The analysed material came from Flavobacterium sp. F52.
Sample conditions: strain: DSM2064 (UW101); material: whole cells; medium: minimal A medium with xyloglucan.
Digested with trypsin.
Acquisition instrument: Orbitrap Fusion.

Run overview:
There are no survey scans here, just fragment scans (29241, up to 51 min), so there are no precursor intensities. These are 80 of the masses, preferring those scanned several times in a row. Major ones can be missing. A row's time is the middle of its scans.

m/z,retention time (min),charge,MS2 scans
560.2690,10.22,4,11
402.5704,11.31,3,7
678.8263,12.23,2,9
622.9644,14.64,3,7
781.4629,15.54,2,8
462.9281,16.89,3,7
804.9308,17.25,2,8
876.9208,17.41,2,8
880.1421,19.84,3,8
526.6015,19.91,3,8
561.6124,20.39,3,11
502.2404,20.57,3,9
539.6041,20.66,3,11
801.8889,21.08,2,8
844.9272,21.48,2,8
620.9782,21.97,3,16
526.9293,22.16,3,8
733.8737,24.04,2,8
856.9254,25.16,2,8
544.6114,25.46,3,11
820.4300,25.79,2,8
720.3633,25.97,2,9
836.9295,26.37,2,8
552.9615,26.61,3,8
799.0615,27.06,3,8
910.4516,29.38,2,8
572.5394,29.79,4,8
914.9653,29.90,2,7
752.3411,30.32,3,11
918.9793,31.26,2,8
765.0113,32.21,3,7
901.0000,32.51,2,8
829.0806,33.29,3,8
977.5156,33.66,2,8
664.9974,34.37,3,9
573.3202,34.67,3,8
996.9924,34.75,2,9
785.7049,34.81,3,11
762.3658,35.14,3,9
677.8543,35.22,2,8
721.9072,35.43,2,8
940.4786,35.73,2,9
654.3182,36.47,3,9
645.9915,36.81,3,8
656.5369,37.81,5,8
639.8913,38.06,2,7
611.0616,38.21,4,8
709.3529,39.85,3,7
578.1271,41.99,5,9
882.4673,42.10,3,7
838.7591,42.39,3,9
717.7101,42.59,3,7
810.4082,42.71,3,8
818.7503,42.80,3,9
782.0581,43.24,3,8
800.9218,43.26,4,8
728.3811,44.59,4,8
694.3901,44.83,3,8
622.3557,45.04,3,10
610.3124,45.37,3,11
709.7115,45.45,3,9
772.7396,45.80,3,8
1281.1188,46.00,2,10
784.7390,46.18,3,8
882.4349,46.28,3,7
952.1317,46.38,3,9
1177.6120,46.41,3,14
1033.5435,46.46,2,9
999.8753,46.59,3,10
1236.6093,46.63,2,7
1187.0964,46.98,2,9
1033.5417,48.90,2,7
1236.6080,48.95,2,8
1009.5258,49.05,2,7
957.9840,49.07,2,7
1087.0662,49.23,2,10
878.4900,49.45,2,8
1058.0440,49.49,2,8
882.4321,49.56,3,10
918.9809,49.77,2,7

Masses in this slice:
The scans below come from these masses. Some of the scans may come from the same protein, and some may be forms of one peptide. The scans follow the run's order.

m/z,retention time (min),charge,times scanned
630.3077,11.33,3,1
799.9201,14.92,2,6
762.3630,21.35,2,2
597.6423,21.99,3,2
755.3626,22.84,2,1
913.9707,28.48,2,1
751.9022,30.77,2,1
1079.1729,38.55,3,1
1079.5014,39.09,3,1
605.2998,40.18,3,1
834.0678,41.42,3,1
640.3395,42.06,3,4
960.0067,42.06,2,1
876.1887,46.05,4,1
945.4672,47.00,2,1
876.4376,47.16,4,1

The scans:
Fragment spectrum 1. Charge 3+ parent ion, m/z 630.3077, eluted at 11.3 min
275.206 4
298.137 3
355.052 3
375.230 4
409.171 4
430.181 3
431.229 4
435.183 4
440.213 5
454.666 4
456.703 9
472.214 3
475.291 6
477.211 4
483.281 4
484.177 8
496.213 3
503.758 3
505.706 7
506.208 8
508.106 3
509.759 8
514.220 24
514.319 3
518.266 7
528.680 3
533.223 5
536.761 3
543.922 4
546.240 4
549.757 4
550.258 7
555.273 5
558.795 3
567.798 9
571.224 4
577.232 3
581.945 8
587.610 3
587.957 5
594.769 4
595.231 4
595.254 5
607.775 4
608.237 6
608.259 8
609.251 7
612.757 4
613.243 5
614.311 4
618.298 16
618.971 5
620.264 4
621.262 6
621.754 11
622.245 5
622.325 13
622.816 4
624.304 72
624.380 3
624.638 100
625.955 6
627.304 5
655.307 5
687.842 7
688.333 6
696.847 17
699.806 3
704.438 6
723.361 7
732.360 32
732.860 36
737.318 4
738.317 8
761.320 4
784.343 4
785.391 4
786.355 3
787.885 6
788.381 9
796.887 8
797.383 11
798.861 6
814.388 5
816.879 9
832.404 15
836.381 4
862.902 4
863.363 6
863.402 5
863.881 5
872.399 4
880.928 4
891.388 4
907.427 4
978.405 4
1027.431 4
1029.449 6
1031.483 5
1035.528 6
Likeliest peptide: QPAEAEEVSEDKTAEKK [99%]
Fragment annotation: y2 (275.206), internal PAE (298.137), b4-NH3 (409.171), y4 (475.291), y9-NH3++ (509.759), y9++ (518.266), y15+++ (555.273), y10-H2O++ (558.795), y10++ (567.798), b6-H2O (608.259), b6-NH3 (609.251), precursor-H2O+++ (624.304), precursor-NH3+++ (624.638), y12-H2O++ (687.842), y12-NH3++ (688.333), y12++ (696.847), y6 (704.438), y13-H2O++ (723.361), y13++ (732.360), y13++ isotope (732.860), b7-H2O (737.318), y14-H2O++ (787.885), y14-NH3++ (788.381), y14++ (796.887), y14++ isotope (797.383), b15-H2O++ (798.861), y15++ (832.404), b8-H2O (836.381), b16-H2O++ (862.902), b16-NH3++ (863.402), y16++ (880.928), y9 (1035.528)

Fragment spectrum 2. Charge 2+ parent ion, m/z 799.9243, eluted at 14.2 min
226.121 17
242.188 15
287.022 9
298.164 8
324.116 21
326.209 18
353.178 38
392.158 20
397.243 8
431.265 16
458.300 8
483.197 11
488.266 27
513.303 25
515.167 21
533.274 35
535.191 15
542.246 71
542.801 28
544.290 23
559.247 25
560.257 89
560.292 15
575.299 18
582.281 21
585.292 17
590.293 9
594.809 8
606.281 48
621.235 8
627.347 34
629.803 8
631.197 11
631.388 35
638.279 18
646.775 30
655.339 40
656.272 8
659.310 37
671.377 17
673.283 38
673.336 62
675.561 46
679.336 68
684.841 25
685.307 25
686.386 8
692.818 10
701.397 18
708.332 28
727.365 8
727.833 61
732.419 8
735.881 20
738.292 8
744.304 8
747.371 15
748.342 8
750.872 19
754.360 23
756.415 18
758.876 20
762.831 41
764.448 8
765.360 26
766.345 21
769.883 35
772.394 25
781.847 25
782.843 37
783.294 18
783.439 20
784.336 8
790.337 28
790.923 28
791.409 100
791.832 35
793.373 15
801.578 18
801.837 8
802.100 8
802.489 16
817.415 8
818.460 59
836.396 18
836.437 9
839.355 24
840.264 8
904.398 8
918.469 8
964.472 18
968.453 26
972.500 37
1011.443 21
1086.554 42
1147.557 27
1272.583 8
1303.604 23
Likeliest peptide: KIVGDNPEDIKNTR [90%]
Fragment annotation: b2 (242.188), b5 (513.303), b6 (627.347), y11++ (629.803), y5 (631.388), y12++ (679.336), y13-NH3++ (727.365), y13++ (735.881), precursor-H2O++ (790.923), precursor-NH3++ (791.409), y8 (972.500), y9 (1086.554)

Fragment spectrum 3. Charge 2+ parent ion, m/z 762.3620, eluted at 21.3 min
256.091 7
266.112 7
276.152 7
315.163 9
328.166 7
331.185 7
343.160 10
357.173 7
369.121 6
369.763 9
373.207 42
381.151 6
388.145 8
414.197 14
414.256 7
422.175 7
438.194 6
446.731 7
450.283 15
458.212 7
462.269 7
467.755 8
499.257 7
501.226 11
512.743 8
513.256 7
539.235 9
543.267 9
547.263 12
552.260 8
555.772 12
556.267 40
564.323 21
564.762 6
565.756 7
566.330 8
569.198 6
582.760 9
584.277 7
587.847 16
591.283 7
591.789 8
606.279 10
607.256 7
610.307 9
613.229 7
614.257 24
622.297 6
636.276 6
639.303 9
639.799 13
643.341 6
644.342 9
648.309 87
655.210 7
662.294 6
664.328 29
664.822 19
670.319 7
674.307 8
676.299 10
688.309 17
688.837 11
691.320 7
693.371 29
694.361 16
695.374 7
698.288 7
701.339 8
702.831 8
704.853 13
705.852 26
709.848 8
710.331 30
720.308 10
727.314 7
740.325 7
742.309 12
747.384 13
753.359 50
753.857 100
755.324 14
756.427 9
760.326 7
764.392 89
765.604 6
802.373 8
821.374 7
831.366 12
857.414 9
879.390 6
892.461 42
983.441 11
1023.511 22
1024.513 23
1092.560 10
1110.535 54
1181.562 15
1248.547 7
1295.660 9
Likeliest peptide: DLNASMQAENFRK [99%]
Fragment annotation: a3 (315.163), b3 (343.160), b4 (414.197), y7++ (446.731), y3 (450.283), b5 (501.226), y9-NH3++ (547.263), y9++ (555.772), y4 (564.323), y10++ (591.283), y10++ isotope (591.789), b6-H2O (614.257), y11-H2O++ (639.303), y11-NH3++ (639.799), y11++ (648.309), y5 (693.371), y12++ (704.853), b7-H2O (742.309), y6-NH3 (747.384), precursor-H2O++ (753.359), precursor-NH3++ (753.857), b7 (760.326), y6 (764.392), b8 (831.366), y7 (892.461), y8 (1023.511), y8 isotope (1024.513), y9 (1110.535), y10 (1181.562)

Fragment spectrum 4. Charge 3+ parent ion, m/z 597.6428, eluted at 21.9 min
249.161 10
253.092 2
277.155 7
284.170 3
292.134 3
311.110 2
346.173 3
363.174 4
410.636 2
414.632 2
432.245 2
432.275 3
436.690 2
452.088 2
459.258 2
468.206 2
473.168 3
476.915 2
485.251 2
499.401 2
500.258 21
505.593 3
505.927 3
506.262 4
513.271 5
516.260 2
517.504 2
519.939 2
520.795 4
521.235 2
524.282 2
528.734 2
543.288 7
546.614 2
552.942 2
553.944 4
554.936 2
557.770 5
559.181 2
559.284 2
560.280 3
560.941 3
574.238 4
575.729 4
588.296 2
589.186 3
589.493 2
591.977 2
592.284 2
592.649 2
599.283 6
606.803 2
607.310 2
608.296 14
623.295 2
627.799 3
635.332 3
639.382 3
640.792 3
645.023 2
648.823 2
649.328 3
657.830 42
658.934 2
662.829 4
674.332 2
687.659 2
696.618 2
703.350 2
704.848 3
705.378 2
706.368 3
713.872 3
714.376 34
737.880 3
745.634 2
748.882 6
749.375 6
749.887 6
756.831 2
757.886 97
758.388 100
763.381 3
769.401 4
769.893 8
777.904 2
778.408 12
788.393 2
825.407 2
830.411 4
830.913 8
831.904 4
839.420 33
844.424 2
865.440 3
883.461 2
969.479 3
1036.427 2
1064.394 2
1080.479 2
Likeliest peptide: IYSIVTDHYRPSPSR [99%]
Fragment annotation: a2 (249.161), internal DH (253.092), b2 (277.155), b3-H2O (346.173), b4-H2O (459.258), y8++ (500.258), y13+++ (505.593), y13+++ isotope (505.927), y13+++ 2nd isotope (506.262), y5 (543.288), y9++ (557.770), y10++ (608.296), y11-H2O++ (648.823), y11-H2O++ isotope (649.328), y11++ (657.830), y12++ (714.376), y13-H2O++ (748.882), y13-NH3++ (749.375), y13++ (757.886), y13++ isotope (758.388), y14-H2O++ (830.411), y14-NH3++ (830.913), y14++ (839.420)

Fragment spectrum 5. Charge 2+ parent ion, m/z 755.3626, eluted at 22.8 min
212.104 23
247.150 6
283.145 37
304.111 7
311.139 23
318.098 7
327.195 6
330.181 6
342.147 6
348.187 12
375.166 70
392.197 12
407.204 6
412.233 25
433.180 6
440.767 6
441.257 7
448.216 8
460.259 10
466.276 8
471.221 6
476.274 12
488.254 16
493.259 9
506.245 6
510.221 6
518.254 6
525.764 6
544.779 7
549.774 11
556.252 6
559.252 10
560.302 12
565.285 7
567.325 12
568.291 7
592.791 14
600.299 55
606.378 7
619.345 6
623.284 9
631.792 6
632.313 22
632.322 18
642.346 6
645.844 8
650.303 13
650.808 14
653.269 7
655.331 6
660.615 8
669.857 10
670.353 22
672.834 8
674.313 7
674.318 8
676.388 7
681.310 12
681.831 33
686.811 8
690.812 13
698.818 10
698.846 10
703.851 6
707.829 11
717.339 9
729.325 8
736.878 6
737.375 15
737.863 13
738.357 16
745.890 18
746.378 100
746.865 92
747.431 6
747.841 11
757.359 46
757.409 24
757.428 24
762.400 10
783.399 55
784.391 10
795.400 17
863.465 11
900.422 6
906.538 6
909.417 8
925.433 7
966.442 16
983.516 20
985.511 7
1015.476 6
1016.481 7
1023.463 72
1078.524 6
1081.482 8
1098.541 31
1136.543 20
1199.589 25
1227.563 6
Likeliest peptide: FYTDSISETYKR [99%]
Fragment annotation: a2 (283.145), internal TDS (304.111), b2 (311.139), y3 (466.276), y9++ (549.774), y4 (567.325), y10++ (600.299), y11++ (681.831), y6 (783.399), y8 (983.516), y9 (1098.541), y10 (1199.589)

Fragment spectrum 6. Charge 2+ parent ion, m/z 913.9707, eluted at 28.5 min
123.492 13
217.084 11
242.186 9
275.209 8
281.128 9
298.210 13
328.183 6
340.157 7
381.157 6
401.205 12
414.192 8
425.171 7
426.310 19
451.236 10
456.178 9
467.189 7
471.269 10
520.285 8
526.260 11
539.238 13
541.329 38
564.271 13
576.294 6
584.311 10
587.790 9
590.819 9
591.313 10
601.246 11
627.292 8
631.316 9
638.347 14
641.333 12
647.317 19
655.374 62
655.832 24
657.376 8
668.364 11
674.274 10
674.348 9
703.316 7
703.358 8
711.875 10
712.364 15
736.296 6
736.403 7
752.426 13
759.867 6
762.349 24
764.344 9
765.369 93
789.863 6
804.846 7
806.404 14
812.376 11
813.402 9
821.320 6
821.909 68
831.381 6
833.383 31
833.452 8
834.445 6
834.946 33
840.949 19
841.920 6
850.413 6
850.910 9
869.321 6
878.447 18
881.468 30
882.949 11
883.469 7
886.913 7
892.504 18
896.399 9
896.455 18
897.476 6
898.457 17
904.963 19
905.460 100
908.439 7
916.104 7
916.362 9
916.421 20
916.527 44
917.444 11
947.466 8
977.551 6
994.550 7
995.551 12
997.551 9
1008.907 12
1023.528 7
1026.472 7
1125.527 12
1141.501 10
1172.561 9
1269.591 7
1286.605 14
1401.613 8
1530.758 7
Likeliest peptide: ALIKDNPELADELEEK [99%]
Fragment annotation: internal IK (242.186), b3 (298.210), b4 (426.310), b5 (541.329), b11++ (590.819), b6-NH3 (638.347), y5 (647.317), b6 (655.374), b13-NH3++ (703.358), b13++ (711.875), b7 (752.426), y6 (762.349), y13++ (765.369), y14-NH3++ (813.402), y14++ (821.909), y7 (833.383), y15++ (878.447), b8 (881.468), precursor-H2O++ (904.963), precursor-NH3++ (905.460), b9 (994.550), y10 (1172.561), y11-NH3 (1269.591), y11 (1286.605)

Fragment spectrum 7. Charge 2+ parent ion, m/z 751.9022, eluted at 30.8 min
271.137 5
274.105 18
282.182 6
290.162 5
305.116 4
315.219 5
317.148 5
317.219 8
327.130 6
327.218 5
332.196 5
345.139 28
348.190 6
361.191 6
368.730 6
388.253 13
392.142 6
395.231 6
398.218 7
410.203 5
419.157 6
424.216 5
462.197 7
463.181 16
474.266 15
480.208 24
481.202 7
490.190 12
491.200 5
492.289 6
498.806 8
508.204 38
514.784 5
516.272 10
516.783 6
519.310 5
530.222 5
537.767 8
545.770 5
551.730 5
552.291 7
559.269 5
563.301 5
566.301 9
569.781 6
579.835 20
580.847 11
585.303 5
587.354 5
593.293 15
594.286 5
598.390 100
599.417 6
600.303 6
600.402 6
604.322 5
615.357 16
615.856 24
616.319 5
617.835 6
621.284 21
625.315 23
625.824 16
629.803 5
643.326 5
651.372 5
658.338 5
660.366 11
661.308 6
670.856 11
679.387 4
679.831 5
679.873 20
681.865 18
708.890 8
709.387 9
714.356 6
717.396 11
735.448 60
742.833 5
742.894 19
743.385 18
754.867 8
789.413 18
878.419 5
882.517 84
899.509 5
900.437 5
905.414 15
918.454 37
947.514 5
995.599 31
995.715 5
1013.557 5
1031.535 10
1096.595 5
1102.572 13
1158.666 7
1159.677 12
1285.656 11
Likeliest peptide: SGEAYIFHPIAVAK [99%]
Fragment annotation: b3 (274.105), internal PIA (282.182), y3 (317.219), b4-H2O (327.130), b4 (345.139), internal AYI (348.190), y4 (388.253), internal IFH (398.218), a5 (480.208), b5-H2O (490.190), b5 (508.204), y10++ (579.835), a6 (593.293), y6 (598.390), y11++ (615.357), y11++ isotope (615.856), b6 (621.284), b12++ (643.326), y12++ (679.873), y7 (735.448), precursor-H2O++ (742.894), precursor-NH3++ (743.385), y8 (882.517), b8 (905.414), y9 (995.599), y10 (1158.666), b12 (1285.656)
Likely also present: AALFAIEEVKEER, 2+, precursor 752.90. Ions: b5 (474.266), b6 (587.354), y5 (660.366), y7 (918.454), y8 (1031.535), y9 (1102.572)

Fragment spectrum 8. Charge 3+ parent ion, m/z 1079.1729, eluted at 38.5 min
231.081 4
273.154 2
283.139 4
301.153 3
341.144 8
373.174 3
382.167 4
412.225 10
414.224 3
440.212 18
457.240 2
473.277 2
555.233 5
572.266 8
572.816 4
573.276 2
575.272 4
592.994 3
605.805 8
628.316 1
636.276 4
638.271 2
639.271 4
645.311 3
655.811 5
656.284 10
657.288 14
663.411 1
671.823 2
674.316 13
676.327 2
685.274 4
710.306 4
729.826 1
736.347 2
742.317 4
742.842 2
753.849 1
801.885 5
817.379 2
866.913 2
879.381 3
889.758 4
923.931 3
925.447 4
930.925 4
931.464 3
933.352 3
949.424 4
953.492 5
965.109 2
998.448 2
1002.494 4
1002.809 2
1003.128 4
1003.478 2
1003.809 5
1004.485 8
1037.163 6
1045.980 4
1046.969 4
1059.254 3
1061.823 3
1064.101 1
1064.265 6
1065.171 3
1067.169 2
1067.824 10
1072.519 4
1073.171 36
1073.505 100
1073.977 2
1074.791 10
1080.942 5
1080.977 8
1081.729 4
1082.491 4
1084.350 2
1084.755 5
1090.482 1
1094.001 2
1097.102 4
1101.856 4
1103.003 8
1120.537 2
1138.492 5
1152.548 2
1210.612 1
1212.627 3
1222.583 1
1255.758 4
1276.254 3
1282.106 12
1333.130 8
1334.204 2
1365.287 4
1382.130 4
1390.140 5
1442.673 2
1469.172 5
Likeliest peptide: QTAGVDTPYVLEDNVYEMPEGNHTIISDK [90%]
Fragment annotation: a3 (273.154), b3-H2O (283.139), b3 (301.153), b4-NH3 (341.144), internal GVDT (373.174), b5-NH3 (440.212), b5 (457.240), internal PYVL (473.277), b6-NH3 (555.233), b6 (572.266), y11++ (605.805), internal PEGNHT (636.276), b7-NH3 (656.284), y14++ (817.379), y15++ (866.913), y16++ (923.931), y27+++ (1002.809), y18++ (1045.980), precursor-H2O+++ (1073.171), precursor-NH3+++ (1073.505), y19-NH3++ (1094.001), y11 (1210.612), y22++ (1282.106), y24++ (1390.140)

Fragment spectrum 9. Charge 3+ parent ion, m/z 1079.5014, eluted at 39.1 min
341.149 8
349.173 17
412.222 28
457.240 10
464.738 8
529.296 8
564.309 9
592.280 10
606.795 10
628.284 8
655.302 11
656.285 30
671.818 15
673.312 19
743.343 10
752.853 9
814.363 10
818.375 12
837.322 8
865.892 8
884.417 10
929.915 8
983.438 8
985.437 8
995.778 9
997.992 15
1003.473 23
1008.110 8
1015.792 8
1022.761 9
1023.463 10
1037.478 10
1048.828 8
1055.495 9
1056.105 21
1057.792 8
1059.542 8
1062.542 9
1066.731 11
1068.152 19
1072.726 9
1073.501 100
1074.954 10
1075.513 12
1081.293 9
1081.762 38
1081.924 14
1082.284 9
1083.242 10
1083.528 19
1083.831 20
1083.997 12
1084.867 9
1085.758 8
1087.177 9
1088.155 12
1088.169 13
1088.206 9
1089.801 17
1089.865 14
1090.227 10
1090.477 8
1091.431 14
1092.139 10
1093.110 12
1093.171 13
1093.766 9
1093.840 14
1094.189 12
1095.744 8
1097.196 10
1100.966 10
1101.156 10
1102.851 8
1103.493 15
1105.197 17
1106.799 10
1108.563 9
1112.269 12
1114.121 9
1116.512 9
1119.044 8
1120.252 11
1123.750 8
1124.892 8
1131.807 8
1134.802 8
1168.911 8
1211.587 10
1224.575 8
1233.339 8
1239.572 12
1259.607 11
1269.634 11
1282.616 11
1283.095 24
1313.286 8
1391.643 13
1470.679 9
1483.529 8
Likeliest peptide: QTAGVDTPYVLEDNVYEMPEGN[Deamidated]HTIISDK [50%]
Fragment annotation: b4-NH3 (341.149), y3 (349.173), b5 (457.240), y8++ (464.738), b7-H2O (655.302), b7-NH3 (656.285), y12++ (671.818), b7 (673.312), precursor-H2O+++ (1073.501), y11 (1211.587), y22++ (1282.616)

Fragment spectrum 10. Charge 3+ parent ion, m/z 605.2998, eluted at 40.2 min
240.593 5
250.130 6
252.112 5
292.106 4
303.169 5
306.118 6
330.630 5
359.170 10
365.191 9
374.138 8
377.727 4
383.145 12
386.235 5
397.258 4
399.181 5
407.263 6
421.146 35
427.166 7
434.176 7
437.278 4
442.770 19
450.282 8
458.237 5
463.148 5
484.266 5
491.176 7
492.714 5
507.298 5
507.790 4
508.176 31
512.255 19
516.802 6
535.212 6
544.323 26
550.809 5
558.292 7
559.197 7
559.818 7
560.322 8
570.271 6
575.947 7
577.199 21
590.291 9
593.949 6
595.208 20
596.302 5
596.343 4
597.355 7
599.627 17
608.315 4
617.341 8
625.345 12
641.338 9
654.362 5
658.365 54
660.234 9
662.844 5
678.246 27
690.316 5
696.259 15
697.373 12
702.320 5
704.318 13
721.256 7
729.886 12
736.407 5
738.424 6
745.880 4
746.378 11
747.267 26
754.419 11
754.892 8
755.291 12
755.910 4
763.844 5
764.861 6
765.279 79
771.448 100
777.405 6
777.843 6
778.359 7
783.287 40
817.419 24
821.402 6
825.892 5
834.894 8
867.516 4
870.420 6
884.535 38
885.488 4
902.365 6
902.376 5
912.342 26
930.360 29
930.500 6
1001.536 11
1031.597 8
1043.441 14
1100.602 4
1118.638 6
Likeliest peptide: QTVDSYMFAINHFLK [90%]
Fragment annotation: internal INH (365.191), y3 (407.263), y4 (544.323), precursor-NH3+++ (599.627), y5-NH3 (641.338), y5 (658.365), b12++ (704.318), y6-NH3 (754.419), y6 (771.448), b13++ (777.843), b14-NH3++ (825.892), y14-NH3++ (834.894), b9 (1043.441)

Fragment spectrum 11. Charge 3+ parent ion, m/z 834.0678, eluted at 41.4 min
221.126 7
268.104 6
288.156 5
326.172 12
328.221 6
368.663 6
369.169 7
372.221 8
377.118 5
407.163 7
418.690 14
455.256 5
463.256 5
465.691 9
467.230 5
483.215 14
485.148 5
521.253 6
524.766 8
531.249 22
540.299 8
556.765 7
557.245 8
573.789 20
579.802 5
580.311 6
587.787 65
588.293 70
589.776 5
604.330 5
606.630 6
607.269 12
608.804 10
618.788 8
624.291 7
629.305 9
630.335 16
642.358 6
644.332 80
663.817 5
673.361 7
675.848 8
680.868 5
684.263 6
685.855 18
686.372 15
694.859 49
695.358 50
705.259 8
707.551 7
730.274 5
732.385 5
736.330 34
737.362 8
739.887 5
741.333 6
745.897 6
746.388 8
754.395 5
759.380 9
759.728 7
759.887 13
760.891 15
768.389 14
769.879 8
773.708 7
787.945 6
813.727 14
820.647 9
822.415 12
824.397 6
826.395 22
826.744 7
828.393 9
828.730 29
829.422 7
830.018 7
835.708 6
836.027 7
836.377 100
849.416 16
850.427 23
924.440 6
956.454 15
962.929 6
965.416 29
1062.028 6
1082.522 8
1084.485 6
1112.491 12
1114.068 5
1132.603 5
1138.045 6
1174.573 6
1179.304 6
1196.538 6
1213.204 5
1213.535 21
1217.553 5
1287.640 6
Likeliest peptide: FHHQWLPDLITFEPDTFDNK [90%]
Fragment annotation: internal LPD (326.172), internal LIT (328.221), b5++ (368.663), y7++ (418.690), y8++ (483.215), b8++ (531.249), internal PDLIT (540.299), b9++ (587.787), b9++ isotope (588.293), y10++ (607.269), y5 (624.291), b10++ (644.332), y11++ (663.817), b11-H2O++ (685.855), b11++ (694.859), b11++ isotope (695.358), b5 (736.330), b12-H2O++ (759.380), b12-NH3++ (759.887), b12++ (768.389), b13-NH3++ (824.397), y14++ (826.395), precursor-NH3+++ (828.393), y7 (836.377), b6 (849.416), y8 (965.416), y9 (1112.491), b9 (1174.573), y10 (1213.535), b10 (1287.640)

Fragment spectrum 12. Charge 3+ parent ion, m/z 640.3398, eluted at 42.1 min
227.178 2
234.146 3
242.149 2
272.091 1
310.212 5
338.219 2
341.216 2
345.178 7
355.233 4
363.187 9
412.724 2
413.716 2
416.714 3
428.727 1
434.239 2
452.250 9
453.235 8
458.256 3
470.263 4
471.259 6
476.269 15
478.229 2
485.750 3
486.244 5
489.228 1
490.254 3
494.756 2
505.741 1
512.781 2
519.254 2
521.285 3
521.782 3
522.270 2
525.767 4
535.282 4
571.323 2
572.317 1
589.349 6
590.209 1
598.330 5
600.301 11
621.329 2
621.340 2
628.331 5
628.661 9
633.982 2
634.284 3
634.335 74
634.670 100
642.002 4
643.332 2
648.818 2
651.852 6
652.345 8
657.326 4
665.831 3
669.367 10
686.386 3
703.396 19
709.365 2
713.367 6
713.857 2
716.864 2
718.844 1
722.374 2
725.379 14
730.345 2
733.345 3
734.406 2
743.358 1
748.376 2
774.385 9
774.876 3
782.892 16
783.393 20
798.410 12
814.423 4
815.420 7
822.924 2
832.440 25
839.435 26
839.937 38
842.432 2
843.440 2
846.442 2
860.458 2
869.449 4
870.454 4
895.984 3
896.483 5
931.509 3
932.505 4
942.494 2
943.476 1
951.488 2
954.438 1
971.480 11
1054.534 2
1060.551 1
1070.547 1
Likeliest peptide: QLIDFKNEVENLIESK [99%]
Fragment annotation: y2 (234.146), b2 (242.149), internal NLI (341.216), y3-H2O (345.178), b3 (355.233), y3 (363.187), b4-H2O (452.250), b4-NH3 (453.235), y4-H2O (458.256), b4 (470.263), y4 (476.269), b8-H2O++ (485.750), b8-NH3++ (486.244), b8++ (494.756), internal FKNE (519.254), y9-NH3++ (522.270), b9-H2O++ (535.282), y5 (589.349), b5-NH3 (600.301), precursor-H2O+++ (634.335), precursor-NH3+++ (634.670), y11-NH3++ (643.332), y11++ (651.852), b11-NH3++ (657.326), b11++ (665.831), y6 (703.396), b12-H2O++ (713.367), b12-NH3++ (713.857), y12-NH3++ (716.864), b12++ (722.374), y12++ (725.379), y13-NH3++ (774.385), y13++ (782.892), y13++ isotope (783.393), y7-H2O (814.423), y7-NH3 (815.420), y7 (832.440), y14++ (839.435), y14++ isotope (839.937), b7-NH3 (842.432), b14++ (843.440), y15++ (895.984), y15++ isotope (896.483), y8 (931.509), b8-NH3 (971.480), y9 (1060.551), b9-NH3 (1070.547)
Likely also present: SKEIYLMNAAEAYFLR, 3+, precursor 640.33. Ions: y4 (598.330), y5 (669.367), b6 (734.406), y6 (798.410), y7 (869.449), y9 (1054.534)

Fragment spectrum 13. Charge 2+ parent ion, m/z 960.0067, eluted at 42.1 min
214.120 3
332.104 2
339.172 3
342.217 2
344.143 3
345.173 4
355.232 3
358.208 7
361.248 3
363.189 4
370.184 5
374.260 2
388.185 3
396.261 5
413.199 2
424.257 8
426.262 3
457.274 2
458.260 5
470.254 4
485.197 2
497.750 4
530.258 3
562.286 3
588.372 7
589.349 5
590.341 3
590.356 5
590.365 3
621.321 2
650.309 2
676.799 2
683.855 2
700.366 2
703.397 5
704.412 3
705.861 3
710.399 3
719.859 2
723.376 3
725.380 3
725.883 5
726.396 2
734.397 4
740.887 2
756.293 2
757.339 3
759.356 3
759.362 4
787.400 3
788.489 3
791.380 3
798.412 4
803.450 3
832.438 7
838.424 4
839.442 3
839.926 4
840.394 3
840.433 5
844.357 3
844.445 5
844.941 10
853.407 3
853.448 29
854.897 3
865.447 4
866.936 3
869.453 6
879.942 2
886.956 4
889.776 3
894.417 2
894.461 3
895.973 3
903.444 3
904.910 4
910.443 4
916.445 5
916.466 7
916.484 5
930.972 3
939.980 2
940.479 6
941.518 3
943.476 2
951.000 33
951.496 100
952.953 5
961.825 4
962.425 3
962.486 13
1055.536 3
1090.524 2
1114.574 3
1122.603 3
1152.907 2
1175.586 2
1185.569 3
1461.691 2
The same neutral mass as scan 12, in a different charge state and at about the same time. Recurring here: scan 12's b4, y3, y5, y6, y7, y12++, y14++ and y15++.
Likeliest peptide: QLIDFKNEVENLIESK [80%]
Fragment annotation: y3-H2O (345.173), b3 (355.232), y3 (363.189), y4-H2O (458.260), b4 (470.254), y5 (589.349), y6 (703.397), y12++ (725.380), y7 (832.438), y14++ (839.442), b15++ (886.956), y15++ (895.973), precursor-H2O++ (951.000), precursor-NH3++ (951.496)
Likely also present: SKEIYLMNAAEAYFLR, 2+, precursor 959.99. Ions: b5 (621.321), y6 (798.412), b7 (865.447), y7 (869.453), y10 (1185.569)

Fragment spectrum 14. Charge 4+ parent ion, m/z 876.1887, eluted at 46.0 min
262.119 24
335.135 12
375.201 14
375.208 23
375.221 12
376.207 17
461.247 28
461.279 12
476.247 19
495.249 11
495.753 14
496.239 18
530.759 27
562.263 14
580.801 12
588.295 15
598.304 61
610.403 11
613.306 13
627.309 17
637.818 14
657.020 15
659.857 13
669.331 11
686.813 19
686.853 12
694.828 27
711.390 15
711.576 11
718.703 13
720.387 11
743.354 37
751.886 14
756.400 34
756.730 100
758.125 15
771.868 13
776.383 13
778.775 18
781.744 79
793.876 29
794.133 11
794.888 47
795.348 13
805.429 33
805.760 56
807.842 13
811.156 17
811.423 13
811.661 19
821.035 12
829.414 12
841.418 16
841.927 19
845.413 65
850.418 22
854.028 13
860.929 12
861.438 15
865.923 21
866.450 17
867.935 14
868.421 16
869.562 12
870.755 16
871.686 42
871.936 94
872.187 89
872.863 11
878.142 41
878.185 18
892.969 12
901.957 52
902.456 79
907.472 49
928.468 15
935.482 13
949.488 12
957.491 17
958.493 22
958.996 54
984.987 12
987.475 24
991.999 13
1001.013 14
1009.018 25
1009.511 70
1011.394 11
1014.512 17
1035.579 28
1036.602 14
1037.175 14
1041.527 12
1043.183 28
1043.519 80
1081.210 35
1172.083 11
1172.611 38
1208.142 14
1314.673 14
Likeliest peptide: NFITPFDREDIHTLITSIDNVADYLHGAASR [99%]
Fragment annotation: b2 (262.119), b3 (375.201), y5 (461.247), b4 (476.247), y9++ (495.249), y9++ isotope (495.753), y10++ (530.759), y6 (598.304), y13++ (694.828), y7 (711.390), y20+++ (718.703), b12++ (743.354), y21+++ (756.400), b13++ (793.876), y15++ (794.888), b14-H2O++ (841.418), b14-NH3++ (841.927), y16++ (845.413), b14++ (850.418), precursor-H2O++++ (871.686), precursor-NH3++++ (871.936), precursor-NH3++++ isotope (872.187), y17++ (901.957), y17++ isotope (902.456), y18-H2O++ (949.488), b16++ (957.491), y18++ (958.493), b17-H2O++ (991.999), b17++ (1001.013), y19++ (1009.018), y27+++ (1009.511), b26+++ (1014.512), y28+++ (1043.183), y28+++ isotope (1043.519), b20++ (1172.083), b23++ (1314.673)

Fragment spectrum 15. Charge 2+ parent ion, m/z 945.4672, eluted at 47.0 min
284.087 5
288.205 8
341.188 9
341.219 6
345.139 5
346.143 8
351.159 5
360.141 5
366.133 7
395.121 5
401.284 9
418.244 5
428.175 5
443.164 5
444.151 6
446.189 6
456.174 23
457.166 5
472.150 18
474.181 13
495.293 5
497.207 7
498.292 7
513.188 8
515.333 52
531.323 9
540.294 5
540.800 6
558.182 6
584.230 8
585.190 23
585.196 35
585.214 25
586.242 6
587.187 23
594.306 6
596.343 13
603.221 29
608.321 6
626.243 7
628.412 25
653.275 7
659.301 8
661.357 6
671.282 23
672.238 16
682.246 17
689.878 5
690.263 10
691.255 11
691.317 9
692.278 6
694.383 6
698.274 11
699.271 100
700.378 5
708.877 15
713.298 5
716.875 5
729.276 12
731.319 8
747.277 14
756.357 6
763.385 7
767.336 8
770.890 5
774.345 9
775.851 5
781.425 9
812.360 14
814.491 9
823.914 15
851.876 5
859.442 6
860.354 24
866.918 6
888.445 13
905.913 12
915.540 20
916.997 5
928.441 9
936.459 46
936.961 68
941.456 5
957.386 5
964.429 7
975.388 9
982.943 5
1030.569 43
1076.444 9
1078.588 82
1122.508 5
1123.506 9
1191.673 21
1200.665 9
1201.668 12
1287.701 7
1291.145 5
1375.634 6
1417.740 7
Likeliest peptide: N[Deamidated]GATEESGLDTWLNLLR [99%]
Fragment annotation: y2 (288.205), internal LNL (341.219), b4 (345.139), internal TEE (360.141), y3 (401.284), a5 (446.189), b5-H2O (456.174), b5 (474.181), y4 (515.333), b6-H2O (585.214), b6 (603.221), y5 (628.412), b7-H2O (672.238), b7 (690.263), y12++ (708.877), b8-H2O (729.276), b8 (747.277), y6 (814.491), y14++ (823.914), y15++ (859.442), b9 (860.354), y7 (915.540), precursor-H2O++ (936.459), precursor-NH3++ (936.961), b10-H2O (957.386), b10 (975.388), y8 (1030.569), b11 (1076.444), y10 (1200.665), y10 isotope (1201.668), y11 (1287.701)

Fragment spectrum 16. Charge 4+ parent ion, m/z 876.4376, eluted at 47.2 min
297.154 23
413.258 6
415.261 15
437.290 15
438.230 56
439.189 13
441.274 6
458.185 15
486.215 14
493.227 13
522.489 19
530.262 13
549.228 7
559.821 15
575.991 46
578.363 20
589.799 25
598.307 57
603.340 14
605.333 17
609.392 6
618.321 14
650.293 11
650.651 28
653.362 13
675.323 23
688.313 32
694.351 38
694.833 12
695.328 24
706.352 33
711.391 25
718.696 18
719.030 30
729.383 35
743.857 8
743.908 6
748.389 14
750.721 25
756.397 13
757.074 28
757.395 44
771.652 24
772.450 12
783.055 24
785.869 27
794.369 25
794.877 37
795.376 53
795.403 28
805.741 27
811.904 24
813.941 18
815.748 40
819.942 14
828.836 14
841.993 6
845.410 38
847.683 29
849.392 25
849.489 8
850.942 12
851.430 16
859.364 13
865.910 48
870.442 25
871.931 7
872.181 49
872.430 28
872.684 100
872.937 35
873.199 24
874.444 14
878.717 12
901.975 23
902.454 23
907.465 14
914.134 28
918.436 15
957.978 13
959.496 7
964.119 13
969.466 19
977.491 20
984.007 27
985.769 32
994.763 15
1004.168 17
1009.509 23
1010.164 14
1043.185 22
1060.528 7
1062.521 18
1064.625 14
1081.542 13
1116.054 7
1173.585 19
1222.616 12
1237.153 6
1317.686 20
Relative to scan 14, this peptide measures about 1.00 Da heavier. The peaks in common include that scan's y7, y13++, y15++, y16++, y20+++, y21+++, y27+++ and y28+++. Moved by the same mass, divided by the ion's charge: that scan's b12++ to 743.857, b13++ to 794.369, b16++ to 957.978.
Likeliest peptide: N[Deamidated]FITPFDREDIHTLITSIDNVADYLHGAASR [75%]
Fragment annotation: y15+++ (530.262), y6 (598.307), b11++ (675.323), y7-NH3 (694.351), y13++ (694.833), y7 (711.391), y20+++ (718.696), y20+++ isotope (719.030), b12++ (743.857), y21+++ (756.397), b13-NH3++ (785.869), b13++ (794.369), y15++ (794.877), y15++ isotope (795.376), y16++ (845.410), y30++++ (847.683), precursor-H2O++++ (871.931), precursor-NH3++++ (872.181), precursor-NH3++++ isotope (872.430), precursor-NH3++++ 2nd isotope (872.684), precursor-NH3++++ 3rd isotope (872.937), y8 (874.444), b15++ (907.465), b16++ (957.978), y27+++ (1009.509), y28+++ (1043.185), y10 (1060.528)

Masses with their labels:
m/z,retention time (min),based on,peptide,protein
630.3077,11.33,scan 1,QPAEAEEVSEDKTAEKK,-
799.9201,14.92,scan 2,KIVGDNPEDIKNTR,-
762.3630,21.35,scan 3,DLNASMQAENFRK,(P)ppGpp synthetase I SpoT/RelA (A0A444VY83)
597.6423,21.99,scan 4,IYSIVTDHYRPSPSR,(P)ppGpp synthetase I SpoT/RelA (A0A444VY83)
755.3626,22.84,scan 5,FYTDSISETYKR,-
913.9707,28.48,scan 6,ALIKDNPELADELEEK,-
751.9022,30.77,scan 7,SGEAYIFHPIAVAK,(P)ppGpp synthetase I SpoT/RelA (A0A444VY83)
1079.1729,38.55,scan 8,QTAGVDTPYVLEDNVYEMPEGNHTIISDK,-
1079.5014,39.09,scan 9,QTAGVDTPYVLEDNVYEMPEGN[Deamidated]HTIISDK (only a guess),-
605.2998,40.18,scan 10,QTVDSYMFAINHFLK,-
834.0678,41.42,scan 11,FHHQWLPDLITFEPDTFDNK,-
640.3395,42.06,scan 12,QLIDFKNEVENLIESK,-
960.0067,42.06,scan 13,QLIDFKNEVENLIESK (uncertain),-
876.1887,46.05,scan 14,NFITPFDREDIHTLITSIDNVADYLHGAASR,-
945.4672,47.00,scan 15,N[Deamidated]GATEESGLDTWLNLLR,(P)ppGpp synthetase I SpoT/RelA (A0A444VY83)
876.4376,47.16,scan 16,N[Deamidated]FITPFDREDIHTLITSIDNVADYLHGAASR (uncertain),-

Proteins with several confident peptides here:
- Scans 3, 4, 7 and 15: 4 peptides of (P)ppGpp synthetase I SpoT/RelA (NU08_2449, A0A444VY83, Flavobacterium anhuiense). These scans cover residues 54-67, 123-135, 295-309 and 362-378 of its 739 residues.